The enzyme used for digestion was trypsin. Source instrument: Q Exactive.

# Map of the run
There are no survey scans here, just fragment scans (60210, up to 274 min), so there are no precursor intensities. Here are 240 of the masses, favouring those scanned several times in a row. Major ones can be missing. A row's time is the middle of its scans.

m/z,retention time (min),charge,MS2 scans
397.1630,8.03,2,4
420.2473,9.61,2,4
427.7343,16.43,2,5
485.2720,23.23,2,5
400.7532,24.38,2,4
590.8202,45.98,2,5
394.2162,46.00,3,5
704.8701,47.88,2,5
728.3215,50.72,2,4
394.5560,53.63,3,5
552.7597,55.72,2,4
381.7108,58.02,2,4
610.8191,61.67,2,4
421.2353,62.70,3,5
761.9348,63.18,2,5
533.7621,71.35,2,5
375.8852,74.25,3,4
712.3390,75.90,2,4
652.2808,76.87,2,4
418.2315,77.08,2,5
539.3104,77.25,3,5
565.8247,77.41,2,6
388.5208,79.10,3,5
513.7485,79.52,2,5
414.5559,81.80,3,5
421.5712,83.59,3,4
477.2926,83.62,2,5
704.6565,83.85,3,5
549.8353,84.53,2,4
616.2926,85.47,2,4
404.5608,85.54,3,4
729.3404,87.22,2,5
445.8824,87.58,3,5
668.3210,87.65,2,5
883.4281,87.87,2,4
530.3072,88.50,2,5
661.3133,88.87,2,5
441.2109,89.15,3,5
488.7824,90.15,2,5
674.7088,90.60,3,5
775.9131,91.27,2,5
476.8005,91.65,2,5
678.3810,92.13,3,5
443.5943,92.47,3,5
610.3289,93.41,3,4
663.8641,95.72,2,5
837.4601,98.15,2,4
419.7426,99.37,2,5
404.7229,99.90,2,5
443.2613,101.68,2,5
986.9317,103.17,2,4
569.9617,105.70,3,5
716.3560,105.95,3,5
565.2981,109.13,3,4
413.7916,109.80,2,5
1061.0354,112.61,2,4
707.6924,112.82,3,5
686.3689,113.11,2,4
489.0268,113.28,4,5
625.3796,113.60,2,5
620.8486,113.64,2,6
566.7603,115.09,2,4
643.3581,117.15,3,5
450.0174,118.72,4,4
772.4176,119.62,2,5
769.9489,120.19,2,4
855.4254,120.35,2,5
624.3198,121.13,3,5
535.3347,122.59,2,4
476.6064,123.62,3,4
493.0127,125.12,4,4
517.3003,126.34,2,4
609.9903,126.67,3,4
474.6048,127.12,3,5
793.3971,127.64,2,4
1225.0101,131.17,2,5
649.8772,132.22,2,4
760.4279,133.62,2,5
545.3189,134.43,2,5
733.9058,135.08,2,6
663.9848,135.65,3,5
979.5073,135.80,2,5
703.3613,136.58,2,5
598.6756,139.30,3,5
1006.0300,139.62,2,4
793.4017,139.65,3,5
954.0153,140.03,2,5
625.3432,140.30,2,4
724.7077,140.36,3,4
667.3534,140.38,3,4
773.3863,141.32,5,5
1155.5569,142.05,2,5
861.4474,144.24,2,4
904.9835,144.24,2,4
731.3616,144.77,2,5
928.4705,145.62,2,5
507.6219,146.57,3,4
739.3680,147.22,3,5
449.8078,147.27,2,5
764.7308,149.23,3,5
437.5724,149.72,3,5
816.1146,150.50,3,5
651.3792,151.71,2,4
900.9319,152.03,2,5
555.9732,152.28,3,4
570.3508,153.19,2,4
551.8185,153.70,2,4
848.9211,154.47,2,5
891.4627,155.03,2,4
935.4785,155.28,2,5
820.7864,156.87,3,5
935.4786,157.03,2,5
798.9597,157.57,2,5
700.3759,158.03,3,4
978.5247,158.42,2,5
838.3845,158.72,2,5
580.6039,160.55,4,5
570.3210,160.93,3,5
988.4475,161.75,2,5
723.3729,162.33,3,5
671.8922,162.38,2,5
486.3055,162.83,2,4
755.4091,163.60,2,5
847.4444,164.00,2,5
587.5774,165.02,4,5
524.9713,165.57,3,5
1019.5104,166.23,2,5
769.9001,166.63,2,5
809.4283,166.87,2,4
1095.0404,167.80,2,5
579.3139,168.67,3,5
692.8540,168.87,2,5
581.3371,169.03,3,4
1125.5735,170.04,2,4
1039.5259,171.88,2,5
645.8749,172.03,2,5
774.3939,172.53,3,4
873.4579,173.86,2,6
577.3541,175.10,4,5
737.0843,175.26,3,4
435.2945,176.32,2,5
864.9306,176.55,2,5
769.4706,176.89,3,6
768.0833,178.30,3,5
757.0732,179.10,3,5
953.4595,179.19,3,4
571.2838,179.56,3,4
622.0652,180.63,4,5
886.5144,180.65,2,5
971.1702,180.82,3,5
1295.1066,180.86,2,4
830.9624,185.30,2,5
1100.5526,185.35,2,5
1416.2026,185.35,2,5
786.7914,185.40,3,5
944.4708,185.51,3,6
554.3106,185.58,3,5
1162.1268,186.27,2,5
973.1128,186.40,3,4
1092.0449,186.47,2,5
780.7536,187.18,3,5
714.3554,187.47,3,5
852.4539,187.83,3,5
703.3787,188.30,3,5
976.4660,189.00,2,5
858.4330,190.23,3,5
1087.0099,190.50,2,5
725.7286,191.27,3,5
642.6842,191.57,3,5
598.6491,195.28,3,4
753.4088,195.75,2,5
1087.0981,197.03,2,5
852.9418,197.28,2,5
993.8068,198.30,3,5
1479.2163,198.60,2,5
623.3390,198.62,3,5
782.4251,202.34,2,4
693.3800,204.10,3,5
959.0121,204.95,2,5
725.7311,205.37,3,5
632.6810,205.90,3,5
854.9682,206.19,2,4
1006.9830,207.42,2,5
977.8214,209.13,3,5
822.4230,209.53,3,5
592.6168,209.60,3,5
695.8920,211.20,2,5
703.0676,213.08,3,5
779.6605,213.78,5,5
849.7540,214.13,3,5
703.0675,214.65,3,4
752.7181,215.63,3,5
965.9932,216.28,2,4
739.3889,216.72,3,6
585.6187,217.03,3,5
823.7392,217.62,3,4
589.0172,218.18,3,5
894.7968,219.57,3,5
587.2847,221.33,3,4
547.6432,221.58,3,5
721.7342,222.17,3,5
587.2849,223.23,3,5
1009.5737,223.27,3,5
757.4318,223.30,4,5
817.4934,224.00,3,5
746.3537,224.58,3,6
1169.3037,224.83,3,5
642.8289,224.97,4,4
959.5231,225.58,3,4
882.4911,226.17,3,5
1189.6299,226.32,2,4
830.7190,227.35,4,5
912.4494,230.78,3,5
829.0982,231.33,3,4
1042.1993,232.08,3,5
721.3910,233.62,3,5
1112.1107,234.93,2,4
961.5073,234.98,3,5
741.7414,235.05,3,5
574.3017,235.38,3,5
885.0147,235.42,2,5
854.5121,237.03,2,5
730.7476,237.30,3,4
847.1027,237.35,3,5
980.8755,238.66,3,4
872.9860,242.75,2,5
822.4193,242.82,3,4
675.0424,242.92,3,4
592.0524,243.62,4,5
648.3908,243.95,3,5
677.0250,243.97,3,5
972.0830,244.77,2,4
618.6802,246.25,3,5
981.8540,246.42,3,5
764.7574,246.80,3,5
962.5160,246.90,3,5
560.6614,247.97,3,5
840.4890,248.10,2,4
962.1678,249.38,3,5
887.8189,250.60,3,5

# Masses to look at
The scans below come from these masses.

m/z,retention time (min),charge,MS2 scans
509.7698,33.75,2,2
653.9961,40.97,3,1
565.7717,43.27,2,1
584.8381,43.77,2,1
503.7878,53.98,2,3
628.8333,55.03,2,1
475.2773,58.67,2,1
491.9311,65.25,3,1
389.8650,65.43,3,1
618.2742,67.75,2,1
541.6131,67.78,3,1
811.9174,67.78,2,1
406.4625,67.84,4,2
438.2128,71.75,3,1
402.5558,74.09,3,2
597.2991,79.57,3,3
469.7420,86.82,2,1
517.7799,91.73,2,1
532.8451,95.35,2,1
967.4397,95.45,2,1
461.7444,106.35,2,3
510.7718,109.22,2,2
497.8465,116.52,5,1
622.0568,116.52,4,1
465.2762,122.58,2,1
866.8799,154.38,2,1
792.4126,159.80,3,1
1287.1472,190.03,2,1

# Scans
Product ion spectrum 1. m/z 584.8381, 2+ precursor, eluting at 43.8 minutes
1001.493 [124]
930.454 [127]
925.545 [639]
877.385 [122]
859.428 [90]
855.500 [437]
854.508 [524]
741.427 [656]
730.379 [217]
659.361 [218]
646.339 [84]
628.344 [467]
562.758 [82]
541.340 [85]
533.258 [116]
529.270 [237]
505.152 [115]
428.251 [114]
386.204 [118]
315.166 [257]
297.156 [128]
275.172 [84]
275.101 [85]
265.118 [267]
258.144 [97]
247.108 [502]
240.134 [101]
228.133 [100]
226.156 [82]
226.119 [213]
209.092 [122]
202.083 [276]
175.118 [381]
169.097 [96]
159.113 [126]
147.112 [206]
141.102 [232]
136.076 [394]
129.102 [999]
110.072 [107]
Plausible peptides:
1) DKAIIVQPER: 99%
Marked peaks:
y1: 175.12
b2-18: 226.12
b3-18: 297.16
b3: 315.17
b4: 428.25
y4: 529.27
b5: 541.34
y5: 628.34
y6: 741.43
y7: 854.51
y8: 925.55

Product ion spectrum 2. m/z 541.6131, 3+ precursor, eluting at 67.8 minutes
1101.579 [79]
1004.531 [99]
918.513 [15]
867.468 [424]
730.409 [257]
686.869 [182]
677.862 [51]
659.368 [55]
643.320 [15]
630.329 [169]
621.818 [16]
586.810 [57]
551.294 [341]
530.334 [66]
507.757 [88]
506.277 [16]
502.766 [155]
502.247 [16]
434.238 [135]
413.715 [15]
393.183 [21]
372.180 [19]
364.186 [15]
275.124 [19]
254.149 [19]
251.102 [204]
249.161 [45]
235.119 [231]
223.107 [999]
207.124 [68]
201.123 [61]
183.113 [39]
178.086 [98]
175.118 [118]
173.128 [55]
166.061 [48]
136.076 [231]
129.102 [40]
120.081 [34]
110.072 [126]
Plausible peptides:
1) SYLSAPHHAELLER: 99%
Marked peaks:
H immonium: 110.07
Y immonium: 136.08
internal LS-28: 173.13
y1: 175.12
internal LS-18: 183.11
internal LS: 201.12
internal PH-28: 207.12
a2: 223.11
internal PH: 235.12
b2: 251.10
internal HH: 275.12
b3: 364.19
internal PHH: 372.18
y7^2: 434.24
y8^2: 502.77
y4: 530.33
y9^2: 551.29
y10^2: 586.81
y11-17^2: 621.82
y11^2: 630.33
y5: 659.37
y12-18^2: 677.86
y12^2: 686.87
y6: 730.41
y7: 867.47
y8: 1004.53
y9: 1101.58

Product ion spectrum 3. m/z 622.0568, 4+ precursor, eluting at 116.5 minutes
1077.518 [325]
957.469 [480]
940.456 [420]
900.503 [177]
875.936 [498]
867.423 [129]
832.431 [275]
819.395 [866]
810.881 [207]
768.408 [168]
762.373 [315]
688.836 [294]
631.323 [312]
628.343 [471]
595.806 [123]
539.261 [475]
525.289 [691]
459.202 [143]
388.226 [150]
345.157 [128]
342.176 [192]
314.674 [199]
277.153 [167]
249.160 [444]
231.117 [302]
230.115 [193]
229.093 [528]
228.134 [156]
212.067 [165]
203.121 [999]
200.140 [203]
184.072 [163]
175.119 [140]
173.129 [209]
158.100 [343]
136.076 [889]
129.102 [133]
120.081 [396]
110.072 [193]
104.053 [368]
Plausible peptides:
1) MVNNIYLNFDALHGDKDHGGVR: 99%
Marked peaks:
M immonium: 104.05
H immonium: 110.07
F immonium: 120.08
Y immonium: 136.08
y1: 175.12
internal NI-28: 200.14
a2: 203.12
internal NI: 228.13
internal NN: 229.09
b2: 231.12
internal IY-28: 249.16
internal IY: 277.15
internal NNI: 342.18
b3: 345.16
y4: 388.23
b4: 459.20
y5: 525.29
y10^2: 539.26
y11^2: 595.81
y12^2: 631.32
y13^2: 688.84
y14^2: 762.37
y7: 768.41
y15-17^2: 810.88
y15^2: 819.40
y16-17^2: 867.42
y16^2: 875.94
y9: 940.46
y17^2: 957.47
y10: 1077.52

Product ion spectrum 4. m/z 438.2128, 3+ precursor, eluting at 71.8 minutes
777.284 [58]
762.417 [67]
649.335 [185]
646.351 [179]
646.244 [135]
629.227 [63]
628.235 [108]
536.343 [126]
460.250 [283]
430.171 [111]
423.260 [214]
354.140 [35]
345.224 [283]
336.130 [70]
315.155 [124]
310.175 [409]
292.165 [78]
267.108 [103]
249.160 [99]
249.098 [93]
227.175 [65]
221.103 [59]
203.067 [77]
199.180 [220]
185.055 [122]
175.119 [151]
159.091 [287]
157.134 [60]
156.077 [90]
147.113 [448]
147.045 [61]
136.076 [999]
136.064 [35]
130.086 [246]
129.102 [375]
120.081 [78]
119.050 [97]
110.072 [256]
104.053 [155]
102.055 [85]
Plausible peptides:
1) YEHSEMLLYK: 99%
Marked peaks:
E immonium: 102.06
M immonium: 104.05
H immonium: 110.07
y1-18: 129.10
y1-17: 130.09
Y immonium: 136.08
y1: 147.11
internal LL-28: 199.18
internal LL: 227.18
internal EH-18: 249.10
internal EH: 267.11
y2-18: 292.17
y2: 310.18
internal EHS-18: 336.13
internal EHS: 354.14
y3: 423.26
b3: 430.17
y4: 536.34
b5-18: 628.24
b5: 646.24
b6: 777.28

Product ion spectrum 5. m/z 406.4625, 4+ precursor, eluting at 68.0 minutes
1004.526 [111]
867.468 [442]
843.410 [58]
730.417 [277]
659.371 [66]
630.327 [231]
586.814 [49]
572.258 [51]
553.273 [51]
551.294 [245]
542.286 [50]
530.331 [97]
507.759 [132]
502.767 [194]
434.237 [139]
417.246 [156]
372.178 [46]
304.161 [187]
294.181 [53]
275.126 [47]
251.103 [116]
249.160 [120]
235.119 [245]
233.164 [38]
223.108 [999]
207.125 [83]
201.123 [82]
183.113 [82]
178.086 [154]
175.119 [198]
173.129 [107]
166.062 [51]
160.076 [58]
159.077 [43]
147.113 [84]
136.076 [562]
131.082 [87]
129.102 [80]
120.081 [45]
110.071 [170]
The same neutral mass as scan 2, in a different charge state and at about the same time. Recurring here: scan 2's y5, y7, y7^2, y8, y8^2, y9^2, y10^2 and y11^2.
Plausible peptides:
1) SYLSAPHHAELLER: 99%
Marked peaks:
H immonium: 110.07
internal SA-28: 131.08
Y immonium: 136.08
internal SA: 159.08
internal LS-28: 173.13
y1: 175.12
internal LS-18: 183.11
internal LS: 201.12
internal PH-28: 207.13
a2: 223.11
internal PH: 235.12
b2: 251.10
internal HH: 275.13
y2: 304.16
internal PHH: 372.18
y3: 417.25
y7^2: 434.24
y8^2: 502.77
y4: 530.33
y9-18^2: 542.29
y9^2: 551.29
internal PHHAE: 572.26
y10^2: 586.81
y11^2: 630.33
y5: 659.37
y7: 867.47
y8: 1004.53

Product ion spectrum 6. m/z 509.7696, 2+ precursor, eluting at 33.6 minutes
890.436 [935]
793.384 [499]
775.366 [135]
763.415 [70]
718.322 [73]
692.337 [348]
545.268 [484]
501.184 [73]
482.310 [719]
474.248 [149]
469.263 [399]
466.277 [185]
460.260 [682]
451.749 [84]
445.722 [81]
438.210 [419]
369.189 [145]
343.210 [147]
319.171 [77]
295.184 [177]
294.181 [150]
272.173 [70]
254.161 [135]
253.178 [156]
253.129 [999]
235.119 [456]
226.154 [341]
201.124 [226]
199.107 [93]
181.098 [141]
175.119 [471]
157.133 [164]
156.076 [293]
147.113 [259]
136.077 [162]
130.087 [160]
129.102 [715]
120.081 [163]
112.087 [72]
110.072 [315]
Plausible peptides:
1) KPTFPESGR: 98%
Marked peaks:
R-17 immonium: 112.09
F immonium: 120.08
y1: 175.12
b2: 226.15
y3: 319.17
y8^2: 445.72
y5: 545.27
y6: 692.34
y7-18: 775.37
y7: 793.38
y8: 890.44

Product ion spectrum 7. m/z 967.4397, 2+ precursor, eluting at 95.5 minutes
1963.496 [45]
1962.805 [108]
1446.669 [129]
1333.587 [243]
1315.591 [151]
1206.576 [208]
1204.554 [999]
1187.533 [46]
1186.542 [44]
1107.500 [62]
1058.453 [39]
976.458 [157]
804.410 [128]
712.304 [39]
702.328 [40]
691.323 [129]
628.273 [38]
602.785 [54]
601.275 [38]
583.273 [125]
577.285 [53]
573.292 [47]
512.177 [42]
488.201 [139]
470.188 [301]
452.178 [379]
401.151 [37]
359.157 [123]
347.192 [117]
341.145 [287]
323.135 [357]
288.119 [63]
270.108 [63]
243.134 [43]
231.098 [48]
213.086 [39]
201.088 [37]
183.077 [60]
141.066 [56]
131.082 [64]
Plausible peptides:
1) EAGTEIEPMGDLNTEAEK: 99%
Marked peaks:
b2-18: 183.08
b2: 201.09
internal TE-18: 213.09
internal TE: 231.10
internal EI: 243.13
internal GTE-18: 270.11
internal GTE: 288.12
b4-18: 341.15
y3: 347.19
b4: 359.16
internal PMGD: 401.15
b5-18: 470.19
b5: 488.20
a6: 573.29
y5: 577.29
b6-18: 583.27
b6: 601.28
y11^2: 602.79
internal PMGDLN: 628.27
y6: 691.32
b7-18: 712.30
y7: 804.41
y9: 976.46
y10: 1107.50
y11-18: 1186.54
y11-17: 1187.53
y11: 1204.55
y12-18: 1315.59
y12: 1333.59
y13: 1446.67

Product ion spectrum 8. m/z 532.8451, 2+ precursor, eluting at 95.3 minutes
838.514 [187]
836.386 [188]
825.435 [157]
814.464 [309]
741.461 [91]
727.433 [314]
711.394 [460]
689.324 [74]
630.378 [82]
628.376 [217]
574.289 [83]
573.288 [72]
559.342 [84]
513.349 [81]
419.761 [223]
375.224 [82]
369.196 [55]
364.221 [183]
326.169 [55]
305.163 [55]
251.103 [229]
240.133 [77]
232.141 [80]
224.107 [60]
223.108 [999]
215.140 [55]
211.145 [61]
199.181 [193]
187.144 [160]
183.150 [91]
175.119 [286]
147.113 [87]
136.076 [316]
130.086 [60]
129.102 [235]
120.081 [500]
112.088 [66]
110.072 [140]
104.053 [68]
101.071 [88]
Plausible peptides: unassigned

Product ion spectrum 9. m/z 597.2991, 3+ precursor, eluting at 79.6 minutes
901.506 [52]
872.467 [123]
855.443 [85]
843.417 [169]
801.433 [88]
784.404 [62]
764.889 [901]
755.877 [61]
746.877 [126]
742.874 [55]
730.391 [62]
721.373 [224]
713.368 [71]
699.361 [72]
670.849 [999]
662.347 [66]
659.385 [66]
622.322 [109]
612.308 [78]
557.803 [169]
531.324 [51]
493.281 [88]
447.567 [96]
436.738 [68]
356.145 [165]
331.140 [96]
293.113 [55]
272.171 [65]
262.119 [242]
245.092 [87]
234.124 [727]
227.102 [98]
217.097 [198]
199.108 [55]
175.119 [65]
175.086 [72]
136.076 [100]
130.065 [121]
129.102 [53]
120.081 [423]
Plausible peptides:
1) NFSTPEEIAAGTSGRPR: 99%
Marked peaks:
F immonium: 120.08
y1: 175.12
internal TP: 199.11
internal PE: 227.10
a2: 234.12
b2-17: 245.09
b2: 262.12
y2: 272.17
b3-18: 331.14
internal PEE: 356.15
y9^2: 436.74
y10^2: 493.28
y11^2: 557.80
y12^2: 622.32
y13^2: 670.85
y7-17: 713.37
y14^2: 721.37
y7: 730.39
y15-18^2: 755.88
y15^2: 764.89
y8-17: 784.40
y8: 801.43
y9-17: 855.44
y9: 872.47

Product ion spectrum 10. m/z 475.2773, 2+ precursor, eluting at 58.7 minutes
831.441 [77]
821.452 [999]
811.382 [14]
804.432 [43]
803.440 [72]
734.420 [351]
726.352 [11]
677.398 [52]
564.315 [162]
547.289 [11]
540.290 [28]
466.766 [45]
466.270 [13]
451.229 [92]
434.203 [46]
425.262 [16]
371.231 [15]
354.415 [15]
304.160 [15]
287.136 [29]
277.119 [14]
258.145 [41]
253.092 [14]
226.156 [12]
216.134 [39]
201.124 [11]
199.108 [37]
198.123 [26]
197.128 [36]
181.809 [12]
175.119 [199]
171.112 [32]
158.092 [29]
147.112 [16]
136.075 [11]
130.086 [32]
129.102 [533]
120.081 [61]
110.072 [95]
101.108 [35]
Plausible peptides:
1) KSGLLFER: 99%
Marked peaks:
a1: 101.11
F immonium: 120.08
y1-17: 158.09
internal GL: 171.11
y1: 175.12
b2-18: 198.12
b2-17: 199.11
b2: 216.13
internal SGL: 258.15
internal FE: 277.12
y2-17: 287.14
y2: 304.16
internal SGLL: 371.23
y3-17: 434.20
y3: 451.23
parent-18^2: 466.27
parent-17^2: 466.77
y4-17: 547.29
y4: 564.32
y5: 677.40
y6: 734.42
y7-18: 803.44
y7-17: 804.43
y7: 821.45

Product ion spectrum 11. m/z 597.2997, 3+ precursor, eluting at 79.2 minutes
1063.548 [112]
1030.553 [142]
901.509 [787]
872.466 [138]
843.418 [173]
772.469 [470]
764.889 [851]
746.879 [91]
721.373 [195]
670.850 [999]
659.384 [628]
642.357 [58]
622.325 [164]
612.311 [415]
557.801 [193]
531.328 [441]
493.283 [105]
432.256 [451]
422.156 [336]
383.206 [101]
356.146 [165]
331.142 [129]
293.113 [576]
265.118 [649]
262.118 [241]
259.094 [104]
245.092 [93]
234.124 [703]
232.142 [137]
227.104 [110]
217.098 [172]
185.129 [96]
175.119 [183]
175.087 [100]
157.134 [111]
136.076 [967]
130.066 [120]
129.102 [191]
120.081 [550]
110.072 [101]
Same precursor as scan 9 and at about the same time. Recurring here: scan 9's y1, y9, y10^2, y11^2, y12^2, y13^2, y14^2 and y15^2.
Plausible peptides:
1) NFSTPEEIAAGTSGRPR: 99%
Marked peaks:
F immonium: 120.08
y1: 175.12
a2: 234.12
b2-17: 245.09
b2: 262.12
b3-18: 331.14
internal PEE: 356.15
y10^2: 493.28
y11^2: 557.80
y12^2: 622.33
y13^2: 670.85
y14^2: 721.37
y15^2: 764.89
y9: 872.47
Further peaks fit a co-eluting peptide: YEELQVTVGR, 2+, precursor 597.31. Ions: y2 232.14, b2 293.11, b3 422.16, y4 432.26, y5 531.33, y6 659.38, y7 772.47, y8 901.51, y9 1030.55

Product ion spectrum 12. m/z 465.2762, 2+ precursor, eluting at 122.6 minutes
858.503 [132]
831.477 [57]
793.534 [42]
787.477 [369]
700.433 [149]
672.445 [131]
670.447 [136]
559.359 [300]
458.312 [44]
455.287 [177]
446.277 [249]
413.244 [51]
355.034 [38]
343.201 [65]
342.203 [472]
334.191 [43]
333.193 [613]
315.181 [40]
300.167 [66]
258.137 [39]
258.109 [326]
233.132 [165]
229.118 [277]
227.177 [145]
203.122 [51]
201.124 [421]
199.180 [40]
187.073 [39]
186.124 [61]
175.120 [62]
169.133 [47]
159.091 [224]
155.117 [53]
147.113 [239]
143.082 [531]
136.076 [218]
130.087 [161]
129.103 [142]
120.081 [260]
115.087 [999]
Plausible peptides:
1) AADIILWK: 99%
Marked peaks:
a2: 115.09
y1-18: 129.10
y1-17: 130.09
b2: 143.08
y1: 147.11
W immonium: 159.09
internal AD: 187.07
internal II-28: 199.18
internal DI-28: 201.12
internal II: 227.18
internal DI: 229.12
b3: 258.11
y2-18: 315.18
y2: 333.19
internal DII: 342.20
y3: 446.28
internal DIIL: 455.29
y4: 559.36
y5: 672.45
y6: 787.48
y7: 858.50

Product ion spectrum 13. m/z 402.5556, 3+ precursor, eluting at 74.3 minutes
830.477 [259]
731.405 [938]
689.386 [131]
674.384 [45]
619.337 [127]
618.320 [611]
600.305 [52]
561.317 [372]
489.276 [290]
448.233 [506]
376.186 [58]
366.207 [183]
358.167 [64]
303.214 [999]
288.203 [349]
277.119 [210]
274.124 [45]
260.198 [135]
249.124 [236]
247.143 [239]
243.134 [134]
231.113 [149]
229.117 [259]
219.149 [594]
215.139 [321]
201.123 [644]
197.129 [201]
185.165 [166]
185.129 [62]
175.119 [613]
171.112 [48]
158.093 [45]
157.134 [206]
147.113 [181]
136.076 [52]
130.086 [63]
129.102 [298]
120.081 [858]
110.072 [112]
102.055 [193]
Plausible peptides:
1) VEFVLEADKR: 99%
Marked peaks:
E immonium: 102.06
F immonium: 120.08
y1-17: 158.09
y1: 175.12
a2: 201.12
internal LE-28: 215.14
internal FV-28: 219.15
b2: 229.12
internal LE: 243.13
internal FV: 247.14
internal EF-28: 249.12
internal EF: 277.12
y2: 303.21
y6^2: 366.21
b3: 376.19
y4: 489.28
y5-18: 600.31
y5: 618.32
y6: 731.41
y7: 830.48

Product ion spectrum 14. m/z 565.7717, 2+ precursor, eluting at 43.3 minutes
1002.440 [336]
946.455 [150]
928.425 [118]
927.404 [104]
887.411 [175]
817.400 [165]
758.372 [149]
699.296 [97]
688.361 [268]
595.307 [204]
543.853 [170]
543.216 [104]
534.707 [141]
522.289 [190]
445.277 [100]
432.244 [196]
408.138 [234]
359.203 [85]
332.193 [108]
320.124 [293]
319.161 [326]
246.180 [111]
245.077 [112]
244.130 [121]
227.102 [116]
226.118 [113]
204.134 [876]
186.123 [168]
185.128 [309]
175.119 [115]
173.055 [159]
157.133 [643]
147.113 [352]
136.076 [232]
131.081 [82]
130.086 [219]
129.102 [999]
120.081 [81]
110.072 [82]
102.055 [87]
Plausible peptides:
1) KDEYYLDGK: 99%
Marked peaks:
E immonium: 102.06
y1-18: 129.10
y1-17: 130.09
Y immonium: 136.08
y1: 147.11
internal DG: 173.06
y2-18: 186.12
y2: 204.13
b2-18: 226.12
b2-17: 227.10
b2: 244.13
internal DE: 245.08
y3: 319.16
internal DEY: 408.14
y4: 432.24
y5: 595.31
b5: 699.30
y6: 758.37
y7: 887.41
b7: 927.40
y8: 1002.44

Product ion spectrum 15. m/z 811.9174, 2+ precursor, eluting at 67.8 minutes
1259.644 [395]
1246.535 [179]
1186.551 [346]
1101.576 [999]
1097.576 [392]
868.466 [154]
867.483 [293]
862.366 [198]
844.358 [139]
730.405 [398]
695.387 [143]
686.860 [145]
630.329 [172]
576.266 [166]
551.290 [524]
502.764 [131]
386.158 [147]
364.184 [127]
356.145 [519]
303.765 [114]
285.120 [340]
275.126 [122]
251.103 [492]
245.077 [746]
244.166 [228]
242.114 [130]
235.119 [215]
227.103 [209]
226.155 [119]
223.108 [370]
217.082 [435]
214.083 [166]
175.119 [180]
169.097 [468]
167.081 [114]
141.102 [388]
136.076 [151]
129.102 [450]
Same neutral mass as scan 5, at another charge and at about the same time. Recurring here: that scan's b2, y1, y8^2, y9^2 and y11^2.
Plausible peptides:
1) SYLSAPHHAELLER: 99%
Marked peaks:
Y immonium: 136.08
y1: 175.12
a2: 223.11
b2: 251.10
b3: 364.18
y8^2: 502.76
y9^2: 551.29
y11^2: 630.33
y12^2: 686.86
y6: 730.41
y9: 1101.58
y11: 1259.64

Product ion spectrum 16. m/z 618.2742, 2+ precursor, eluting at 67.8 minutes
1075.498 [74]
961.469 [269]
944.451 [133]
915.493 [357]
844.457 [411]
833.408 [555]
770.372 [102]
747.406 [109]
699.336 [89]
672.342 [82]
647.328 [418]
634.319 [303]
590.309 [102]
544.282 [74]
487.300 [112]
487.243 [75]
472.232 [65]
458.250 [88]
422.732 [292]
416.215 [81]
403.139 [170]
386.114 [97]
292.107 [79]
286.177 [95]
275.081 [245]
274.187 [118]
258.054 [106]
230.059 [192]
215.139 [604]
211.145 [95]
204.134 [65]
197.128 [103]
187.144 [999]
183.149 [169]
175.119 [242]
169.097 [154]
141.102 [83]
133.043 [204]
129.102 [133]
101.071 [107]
Plausible peptides:
1) C[Carbamidomethyl]NQWC[Carbamidomethyl]NVVR: 99%
Marked peaks:
Q immonium: 101.07
a1: 133.04
y1: 175.12
b2-17: 258.05
y2: 274.19
b2: 275.08
b3-17: 386.11
b3: 403.14
y4: 487.30
y5: 647.33
y6: 833.41
y7: 961.47

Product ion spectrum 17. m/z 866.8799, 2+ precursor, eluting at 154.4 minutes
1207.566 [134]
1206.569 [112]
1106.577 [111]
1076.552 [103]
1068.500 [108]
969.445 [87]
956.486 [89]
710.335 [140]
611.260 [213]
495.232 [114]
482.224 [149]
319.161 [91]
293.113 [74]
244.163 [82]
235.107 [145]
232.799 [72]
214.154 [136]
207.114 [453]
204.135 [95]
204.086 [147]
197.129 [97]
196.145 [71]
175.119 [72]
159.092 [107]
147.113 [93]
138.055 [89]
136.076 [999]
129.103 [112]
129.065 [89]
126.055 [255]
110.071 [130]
Plausible peptides:
1) AYEDWMQVVEYDGK: 99%
Marked peaks:
y1-18: 129.10
Y immonium: 136.08
y1: 147.11
W immonium: 159.09
y2: 204.14
a2: 207.11
b2: 235.11
internal YE: 293.11
y3: 319.16
y4: 482.22
y5: 611.26
y6: 710.34
y9: 1068.50

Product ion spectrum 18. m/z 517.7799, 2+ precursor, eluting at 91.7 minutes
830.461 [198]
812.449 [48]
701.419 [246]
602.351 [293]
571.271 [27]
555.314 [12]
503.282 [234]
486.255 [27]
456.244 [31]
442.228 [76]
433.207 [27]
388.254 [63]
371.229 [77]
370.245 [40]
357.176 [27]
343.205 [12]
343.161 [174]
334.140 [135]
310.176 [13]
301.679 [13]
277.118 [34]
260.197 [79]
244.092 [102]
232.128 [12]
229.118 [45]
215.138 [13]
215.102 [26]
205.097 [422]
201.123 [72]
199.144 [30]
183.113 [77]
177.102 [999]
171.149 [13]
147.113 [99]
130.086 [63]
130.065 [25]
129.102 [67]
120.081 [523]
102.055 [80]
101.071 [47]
Plausible peptides: unassigned

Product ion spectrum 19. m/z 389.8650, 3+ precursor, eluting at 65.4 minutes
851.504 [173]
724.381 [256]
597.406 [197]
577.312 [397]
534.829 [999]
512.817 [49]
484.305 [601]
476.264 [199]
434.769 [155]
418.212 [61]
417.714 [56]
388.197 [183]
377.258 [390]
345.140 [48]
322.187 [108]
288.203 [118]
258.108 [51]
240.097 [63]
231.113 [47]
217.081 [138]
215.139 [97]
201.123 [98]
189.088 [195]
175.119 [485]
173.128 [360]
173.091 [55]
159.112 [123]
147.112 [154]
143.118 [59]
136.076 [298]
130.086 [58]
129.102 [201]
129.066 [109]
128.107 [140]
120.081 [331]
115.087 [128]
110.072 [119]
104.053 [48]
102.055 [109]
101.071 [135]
Plausible peptides: none found

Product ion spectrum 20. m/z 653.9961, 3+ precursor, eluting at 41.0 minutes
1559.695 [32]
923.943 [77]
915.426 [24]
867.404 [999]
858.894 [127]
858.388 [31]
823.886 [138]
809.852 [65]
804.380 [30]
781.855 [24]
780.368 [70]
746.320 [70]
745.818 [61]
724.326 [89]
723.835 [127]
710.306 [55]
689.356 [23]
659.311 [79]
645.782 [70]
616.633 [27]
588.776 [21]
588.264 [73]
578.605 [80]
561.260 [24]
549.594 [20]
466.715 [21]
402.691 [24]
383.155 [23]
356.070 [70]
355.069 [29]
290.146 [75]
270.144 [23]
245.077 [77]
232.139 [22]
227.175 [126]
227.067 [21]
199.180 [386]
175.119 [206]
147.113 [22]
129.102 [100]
Plausible peptides:
1) IISSIEQKEEGRGNEDR: 99%
Marked peaks:
y1: 175.12
a2: 199.18
internal ED-18: 227.07
b2: 227.18
internal ED: 245.08
y2: 290.15
y8^2: 466.72
y14^3: 549.59
y15^3: 578.61
y11^2: 659.31
y12^2: 723.84
y13^2: 780.37
y14^2: 823.89
y15-18^2: 858.39
y15-17^2: 858.89
y15^2: 867.40
y16-17^2: 915.43
y16^2: 923.94

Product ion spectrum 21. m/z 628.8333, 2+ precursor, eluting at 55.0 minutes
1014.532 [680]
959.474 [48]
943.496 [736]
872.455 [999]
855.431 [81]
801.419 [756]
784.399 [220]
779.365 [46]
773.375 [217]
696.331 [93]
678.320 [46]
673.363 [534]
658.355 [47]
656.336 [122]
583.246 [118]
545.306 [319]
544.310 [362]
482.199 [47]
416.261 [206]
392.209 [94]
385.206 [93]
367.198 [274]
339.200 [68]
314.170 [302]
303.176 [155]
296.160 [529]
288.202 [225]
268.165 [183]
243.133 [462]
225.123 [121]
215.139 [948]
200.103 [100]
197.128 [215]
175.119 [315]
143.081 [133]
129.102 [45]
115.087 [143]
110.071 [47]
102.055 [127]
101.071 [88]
Plausible peptides:
1) TLSPGQAGADALR: 85%
Marked peaks:
Q immonium: 101.07
y1: 175.12
b2-18: 197.13
internal AGA: 200.10
b2: 215.14
y2: 288.20
y8-18^2: 392.21
y5: 545.31
y7-17: 656.34
y7: 673.36
y8-17: 784.40
y8: 801.42

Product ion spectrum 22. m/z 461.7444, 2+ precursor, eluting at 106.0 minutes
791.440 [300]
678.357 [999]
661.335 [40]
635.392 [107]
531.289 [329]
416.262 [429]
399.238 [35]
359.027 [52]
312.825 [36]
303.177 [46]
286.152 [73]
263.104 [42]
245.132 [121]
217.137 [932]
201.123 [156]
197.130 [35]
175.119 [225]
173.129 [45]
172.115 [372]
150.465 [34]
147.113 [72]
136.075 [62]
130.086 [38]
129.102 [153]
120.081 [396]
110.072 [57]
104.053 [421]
Plausible peptides:
1) MLFDIQR: 99%
Marked peaks:
M immonium: 104.05
F immonium: 120.08
y1: 175.12
a2: 217.14
b2: 245.13
internal FD: 263.10
y2-17: 286.15
y2: 303.18
y3-17: 399.24
y3: 416.26
y4: 531.29
y5-17: 661.34
y5: 678.36
y6: 791.44

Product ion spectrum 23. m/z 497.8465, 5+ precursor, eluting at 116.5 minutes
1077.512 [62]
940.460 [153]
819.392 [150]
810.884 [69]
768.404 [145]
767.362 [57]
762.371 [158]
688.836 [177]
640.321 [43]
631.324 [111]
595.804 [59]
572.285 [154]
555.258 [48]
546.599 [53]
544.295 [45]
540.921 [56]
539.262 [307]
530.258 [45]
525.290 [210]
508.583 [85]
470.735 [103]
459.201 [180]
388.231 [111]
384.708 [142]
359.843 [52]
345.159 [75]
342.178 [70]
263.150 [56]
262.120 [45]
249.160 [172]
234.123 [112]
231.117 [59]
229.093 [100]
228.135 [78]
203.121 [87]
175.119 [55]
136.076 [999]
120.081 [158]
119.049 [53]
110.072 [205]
The same neutral mass as scan 3, at another charge and at about the same time. The peaks in common include scan 3's y9, y10, y10^2, y11^2, y12^2, y13^2, y14^2 and y15^2.
Plausible peptides:
1) MVNNIYLNFDALHGDKDHGGVR: 99%
Marked peaks:
H immonium: 110.07
F immonium: 120.08
Y immonium: 136.08
y1: 175.12
a2: 203.12
internal NI: 228.14
internal NN: 229.09
b2: 231.12
internal NF-28: 234.12
internal NF: 262.12
y5^2: 263.15
internal NNI: 342.18
b3: 345.16
y10^3: 359.84
y7^2: 384.71
y4: 388.23
b4: 459.20
y9^2: 470.74
y14^3: 508.58
y5: 525.29
y10-18^2: 530.26
y10^2: 539.26
a5: 544.30
y15^3: 546.60
b5-17: 555.26
b5: 572.29
y11^2: 595.80
y12^2: 631.32
y6: 640.32
y13^2: 688.84
y14^2: 762.37
y7: 768.40
y15-17^2: 810.88
y15^2: 819.39
y9: 940.46
y10: 1077.51

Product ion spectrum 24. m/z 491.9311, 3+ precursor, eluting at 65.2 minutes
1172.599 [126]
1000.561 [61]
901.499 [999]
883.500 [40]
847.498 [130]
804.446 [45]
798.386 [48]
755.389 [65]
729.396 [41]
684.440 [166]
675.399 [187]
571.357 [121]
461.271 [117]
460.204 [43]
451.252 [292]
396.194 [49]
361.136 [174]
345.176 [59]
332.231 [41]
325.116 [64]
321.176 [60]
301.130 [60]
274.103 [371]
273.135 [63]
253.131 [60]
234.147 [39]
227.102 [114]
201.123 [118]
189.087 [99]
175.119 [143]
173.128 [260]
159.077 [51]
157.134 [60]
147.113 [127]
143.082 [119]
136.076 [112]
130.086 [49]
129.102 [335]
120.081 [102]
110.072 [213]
Plausible peptides:
1) ISTGDVPETIEGKK: 99%
Marked peaks:
y1-18: 129.10
y1-17: 130.09
y1: 147.11
internal TG: 159.08
a2: 173.13
internal ST: 189.09
b2: 201.12
internal PE: 227.10
internal TGD: 274.10
y3: 332.23
internal STGD: 361.14
y8^2: 451.25
y4: 461.27
y6: 675.40
y7: 804.45
y8: 901.50
y9: 1000.56

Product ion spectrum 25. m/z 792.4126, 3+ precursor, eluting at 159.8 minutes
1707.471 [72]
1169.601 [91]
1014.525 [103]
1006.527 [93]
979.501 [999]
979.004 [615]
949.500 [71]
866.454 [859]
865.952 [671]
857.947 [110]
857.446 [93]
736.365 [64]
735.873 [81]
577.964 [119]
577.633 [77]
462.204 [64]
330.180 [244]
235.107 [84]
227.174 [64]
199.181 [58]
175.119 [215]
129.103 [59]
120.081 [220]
Plausible peptides: no peptide assigned

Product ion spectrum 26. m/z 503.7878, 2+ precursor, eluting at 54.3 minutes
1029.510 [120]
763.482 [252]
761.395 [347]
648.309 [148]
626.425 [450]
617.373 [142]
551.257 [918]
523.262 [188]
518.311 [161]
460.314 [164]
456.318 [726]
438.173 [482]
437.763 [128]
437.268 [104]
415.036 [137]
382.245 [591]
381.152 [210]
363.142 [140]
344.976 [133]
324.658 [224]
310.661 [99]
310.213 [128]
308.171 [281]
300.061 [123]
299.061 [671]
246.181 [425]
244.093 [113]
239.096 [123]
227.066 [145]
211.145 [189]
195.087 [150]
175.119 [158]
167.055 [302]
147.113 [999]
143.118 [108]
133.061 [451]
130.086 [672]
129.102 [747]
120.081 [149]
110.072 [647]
Plausible peptides:
1) DQHGIPLVK: 99%
Marked peaks:
H immonium: 110.07
y1-18: 129.10
y1-17: 130.09
y1: 147.11
internal HG: 195.09
internal IP: 211.15
b2-17: 227.07
b2: 244.09
y2: 246.18
internal HGI: 308.17
internal PLV: 310.21
b6^2: 324.66
b3-18: 363.14
b3: 381.15
y7^2: 382.25
y8-17^2: 437.76
b4: 438.17
y4: 456.32
a5: 523.26
b5: 551.26
y6: 626.43
b6: 648.31
b7: 761.40
y7: 763.48

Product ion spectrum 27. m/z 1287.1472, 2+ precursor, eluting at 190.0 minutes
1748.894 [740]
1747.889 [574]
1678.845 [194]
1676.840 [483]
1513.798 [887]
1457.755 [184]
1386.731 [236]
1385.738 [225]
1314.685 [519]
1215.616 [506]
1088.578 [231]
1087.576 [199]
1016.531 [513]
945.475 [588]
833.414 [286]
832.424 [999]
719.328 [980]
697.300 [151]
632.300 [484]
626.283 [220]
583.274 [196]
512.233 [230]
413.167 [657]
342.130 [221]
Plausible peptides: unassigned

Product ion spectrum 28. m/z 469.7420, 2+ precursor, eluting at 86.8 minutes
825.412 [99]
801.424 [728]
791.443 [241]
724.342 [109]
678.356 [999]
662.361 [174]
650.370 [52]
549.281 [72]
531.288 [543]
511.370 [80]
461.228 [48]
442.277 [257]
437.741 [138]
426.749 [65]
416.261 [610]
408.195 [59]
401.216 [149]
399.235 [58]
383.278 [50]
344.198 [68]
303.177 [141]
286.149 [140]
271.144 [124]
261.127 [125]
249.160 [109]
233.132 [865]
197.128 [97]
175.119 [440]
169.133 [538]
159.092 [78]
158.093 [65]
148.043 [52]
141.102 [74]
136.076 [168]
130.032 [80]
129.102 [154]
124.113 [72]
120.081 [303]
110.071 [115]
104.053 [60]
Relative to scan 22, this peptide measures about 16.00 Da heavier. Recurring here: that scan's y1, y2, y3, y4, y5 and y6. Moved by the same mass: that scan's b2 to 261.13.
Plausible peptides:
1) M[Oxidation]LFDIQR: 99%
Marked peaks:
M immonium: 104.05
F immonium: 120.08
y1-17: 158.09
y1: 175.12
b2-64: 197.13
a2: 233.13
b2: 261.13
y2-17: 286.15
y2: 303.18
b3-64: 344.20
y3-17: 399.24
b3: 408.20
y3: 416.26
parent-64^2: 437.74
parent-17^2: 461.23
y4: 531.29
y5: 678.36
y6: 791.44

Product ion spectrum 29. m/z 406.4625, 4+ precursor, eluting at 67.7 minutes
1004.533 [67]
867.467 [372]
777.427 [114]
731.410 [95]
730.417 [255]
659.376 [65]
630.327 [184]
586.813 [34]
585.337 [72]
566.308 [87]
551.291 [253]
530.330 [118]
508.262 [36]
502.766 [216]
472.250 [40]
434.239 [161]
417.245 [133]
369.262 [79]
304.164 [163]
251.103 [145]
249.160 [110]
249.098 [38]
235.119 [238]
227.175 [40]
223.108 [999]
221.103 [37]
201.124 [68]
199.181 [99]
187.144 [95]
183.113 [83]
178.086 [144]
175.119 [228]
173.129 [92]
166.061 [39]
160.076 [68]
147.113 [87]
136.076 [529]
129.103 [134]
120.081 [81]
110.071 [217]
The same precursor as scan 5 and at about the same time. Shared peaks include that scan's y5, y7, y7^2, y8, y8^2, y9^2, y10^2 and y11^2.
Plausible peptides:
1) SYLSAPHHAELLER: 99%
Marked peaks:
H immonium: 110.07
Y immonium: 136.08
internal LS-28: 173.13
y1: 175.12
internal LS-18: 183.11
internal LL-28: 199.18
internal LS: 201.12
a2: 223.11
internal LL: 227.18
internal PH: 235.12
b2: 251.10
y2: 304.16
y3: 417.25
y7^2: 434.24
y8^2: 502.77
y4: 530.33
y9^2: 551.29
y10^2: 586.81
y11^2: 630.33
y5: 659.38
y6: 730.42
y7: 867.47
y8: 1004.53

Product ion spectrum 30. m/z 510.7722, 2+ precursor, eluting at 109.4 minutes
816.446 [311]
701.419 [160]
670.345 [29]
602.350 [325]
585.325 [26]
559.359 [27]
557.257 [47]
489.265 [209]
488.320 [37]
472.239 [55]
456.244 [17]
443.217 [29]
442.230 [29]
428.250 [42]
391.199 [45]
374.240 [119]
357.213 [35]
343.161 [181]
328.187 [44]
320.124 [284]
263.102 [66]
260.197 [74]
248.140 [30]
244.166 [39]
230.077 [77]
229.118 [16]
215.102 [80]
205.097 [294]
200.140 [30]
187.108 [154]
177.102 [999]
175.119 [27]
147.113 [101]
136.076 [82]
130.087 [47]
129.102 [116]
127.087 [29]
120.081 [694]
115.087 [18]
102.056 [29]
Plausible peptides:
1) GFDVIDNIK: 99%
Marked peaks:
F immonium: 120.08
y1-18: 129.10
y1-17: 130.09
y1: 147.11
a2: 177.10
internal DV-28: 187.11
b2: 205.10
internal DV: 215.10
internal ID: 229.12
internal DN: 230.08
y2: 260.20
internal FD: 263.10
b3: 320.12
internal DVI: 328.19
internal IDN: 343.16
y3-17: 357.21
y3: 374.24
internal VIDN: 442.23
internal IDNI: 456.24
y4-17: 472.24
y4: 489.27
y5-17: 585.33
y5: 602.35
y6: 701.42
y7: 816.45

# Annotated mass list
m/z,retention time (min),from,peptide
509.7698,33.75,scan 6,KPTFPESGR
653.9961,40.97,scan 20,IISSIEQKEEGRGNEDR
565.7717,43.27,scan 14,KDEYYLDGK
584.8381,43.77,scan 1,DKAIIVQPER
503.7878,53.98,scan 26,DQHGIPLVK
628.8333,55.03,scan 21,TLSPGQAGADALR
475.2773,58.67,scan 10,KSGLLFER
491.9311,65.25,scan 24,ISTGDVPETIEGKK
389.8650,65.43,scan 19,unknown
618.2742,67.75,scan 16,C[Carbamidomethyl]NQWC[Carbamidomethyl]NVVR
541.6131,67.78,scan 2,SYLSAPHHAELLER
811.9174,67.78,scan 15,SYLSAPHHAELLER
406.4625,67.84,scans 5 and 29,SYLSAPHHAELLER
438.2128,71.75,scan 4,YEHSEMLLYK
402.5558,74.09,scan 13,VEFVLEADKR
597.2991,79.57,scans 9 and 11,NFSTPEEIAAGTSGRPR
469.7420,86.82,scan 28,M[Oxidation]LFDIQR
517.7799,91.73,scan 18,unknown
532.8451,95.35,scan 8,unknown
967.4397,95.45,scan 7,EAGTEIEPMGDLNTEAEK
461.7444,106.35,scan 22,MLFDIQR
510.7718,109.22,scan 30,GFDVIDNIK
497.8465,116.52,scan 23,MVNNIYLNFDALHGDKDHGGVR
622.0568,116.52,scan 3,MVNNIYLNFDALHGDKDHGGVR
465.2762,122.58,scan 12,AADIILWK
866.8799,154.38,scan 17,AYEDWMQVVEYDGK
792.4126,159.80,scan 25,unknown
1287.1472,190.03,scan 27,unknown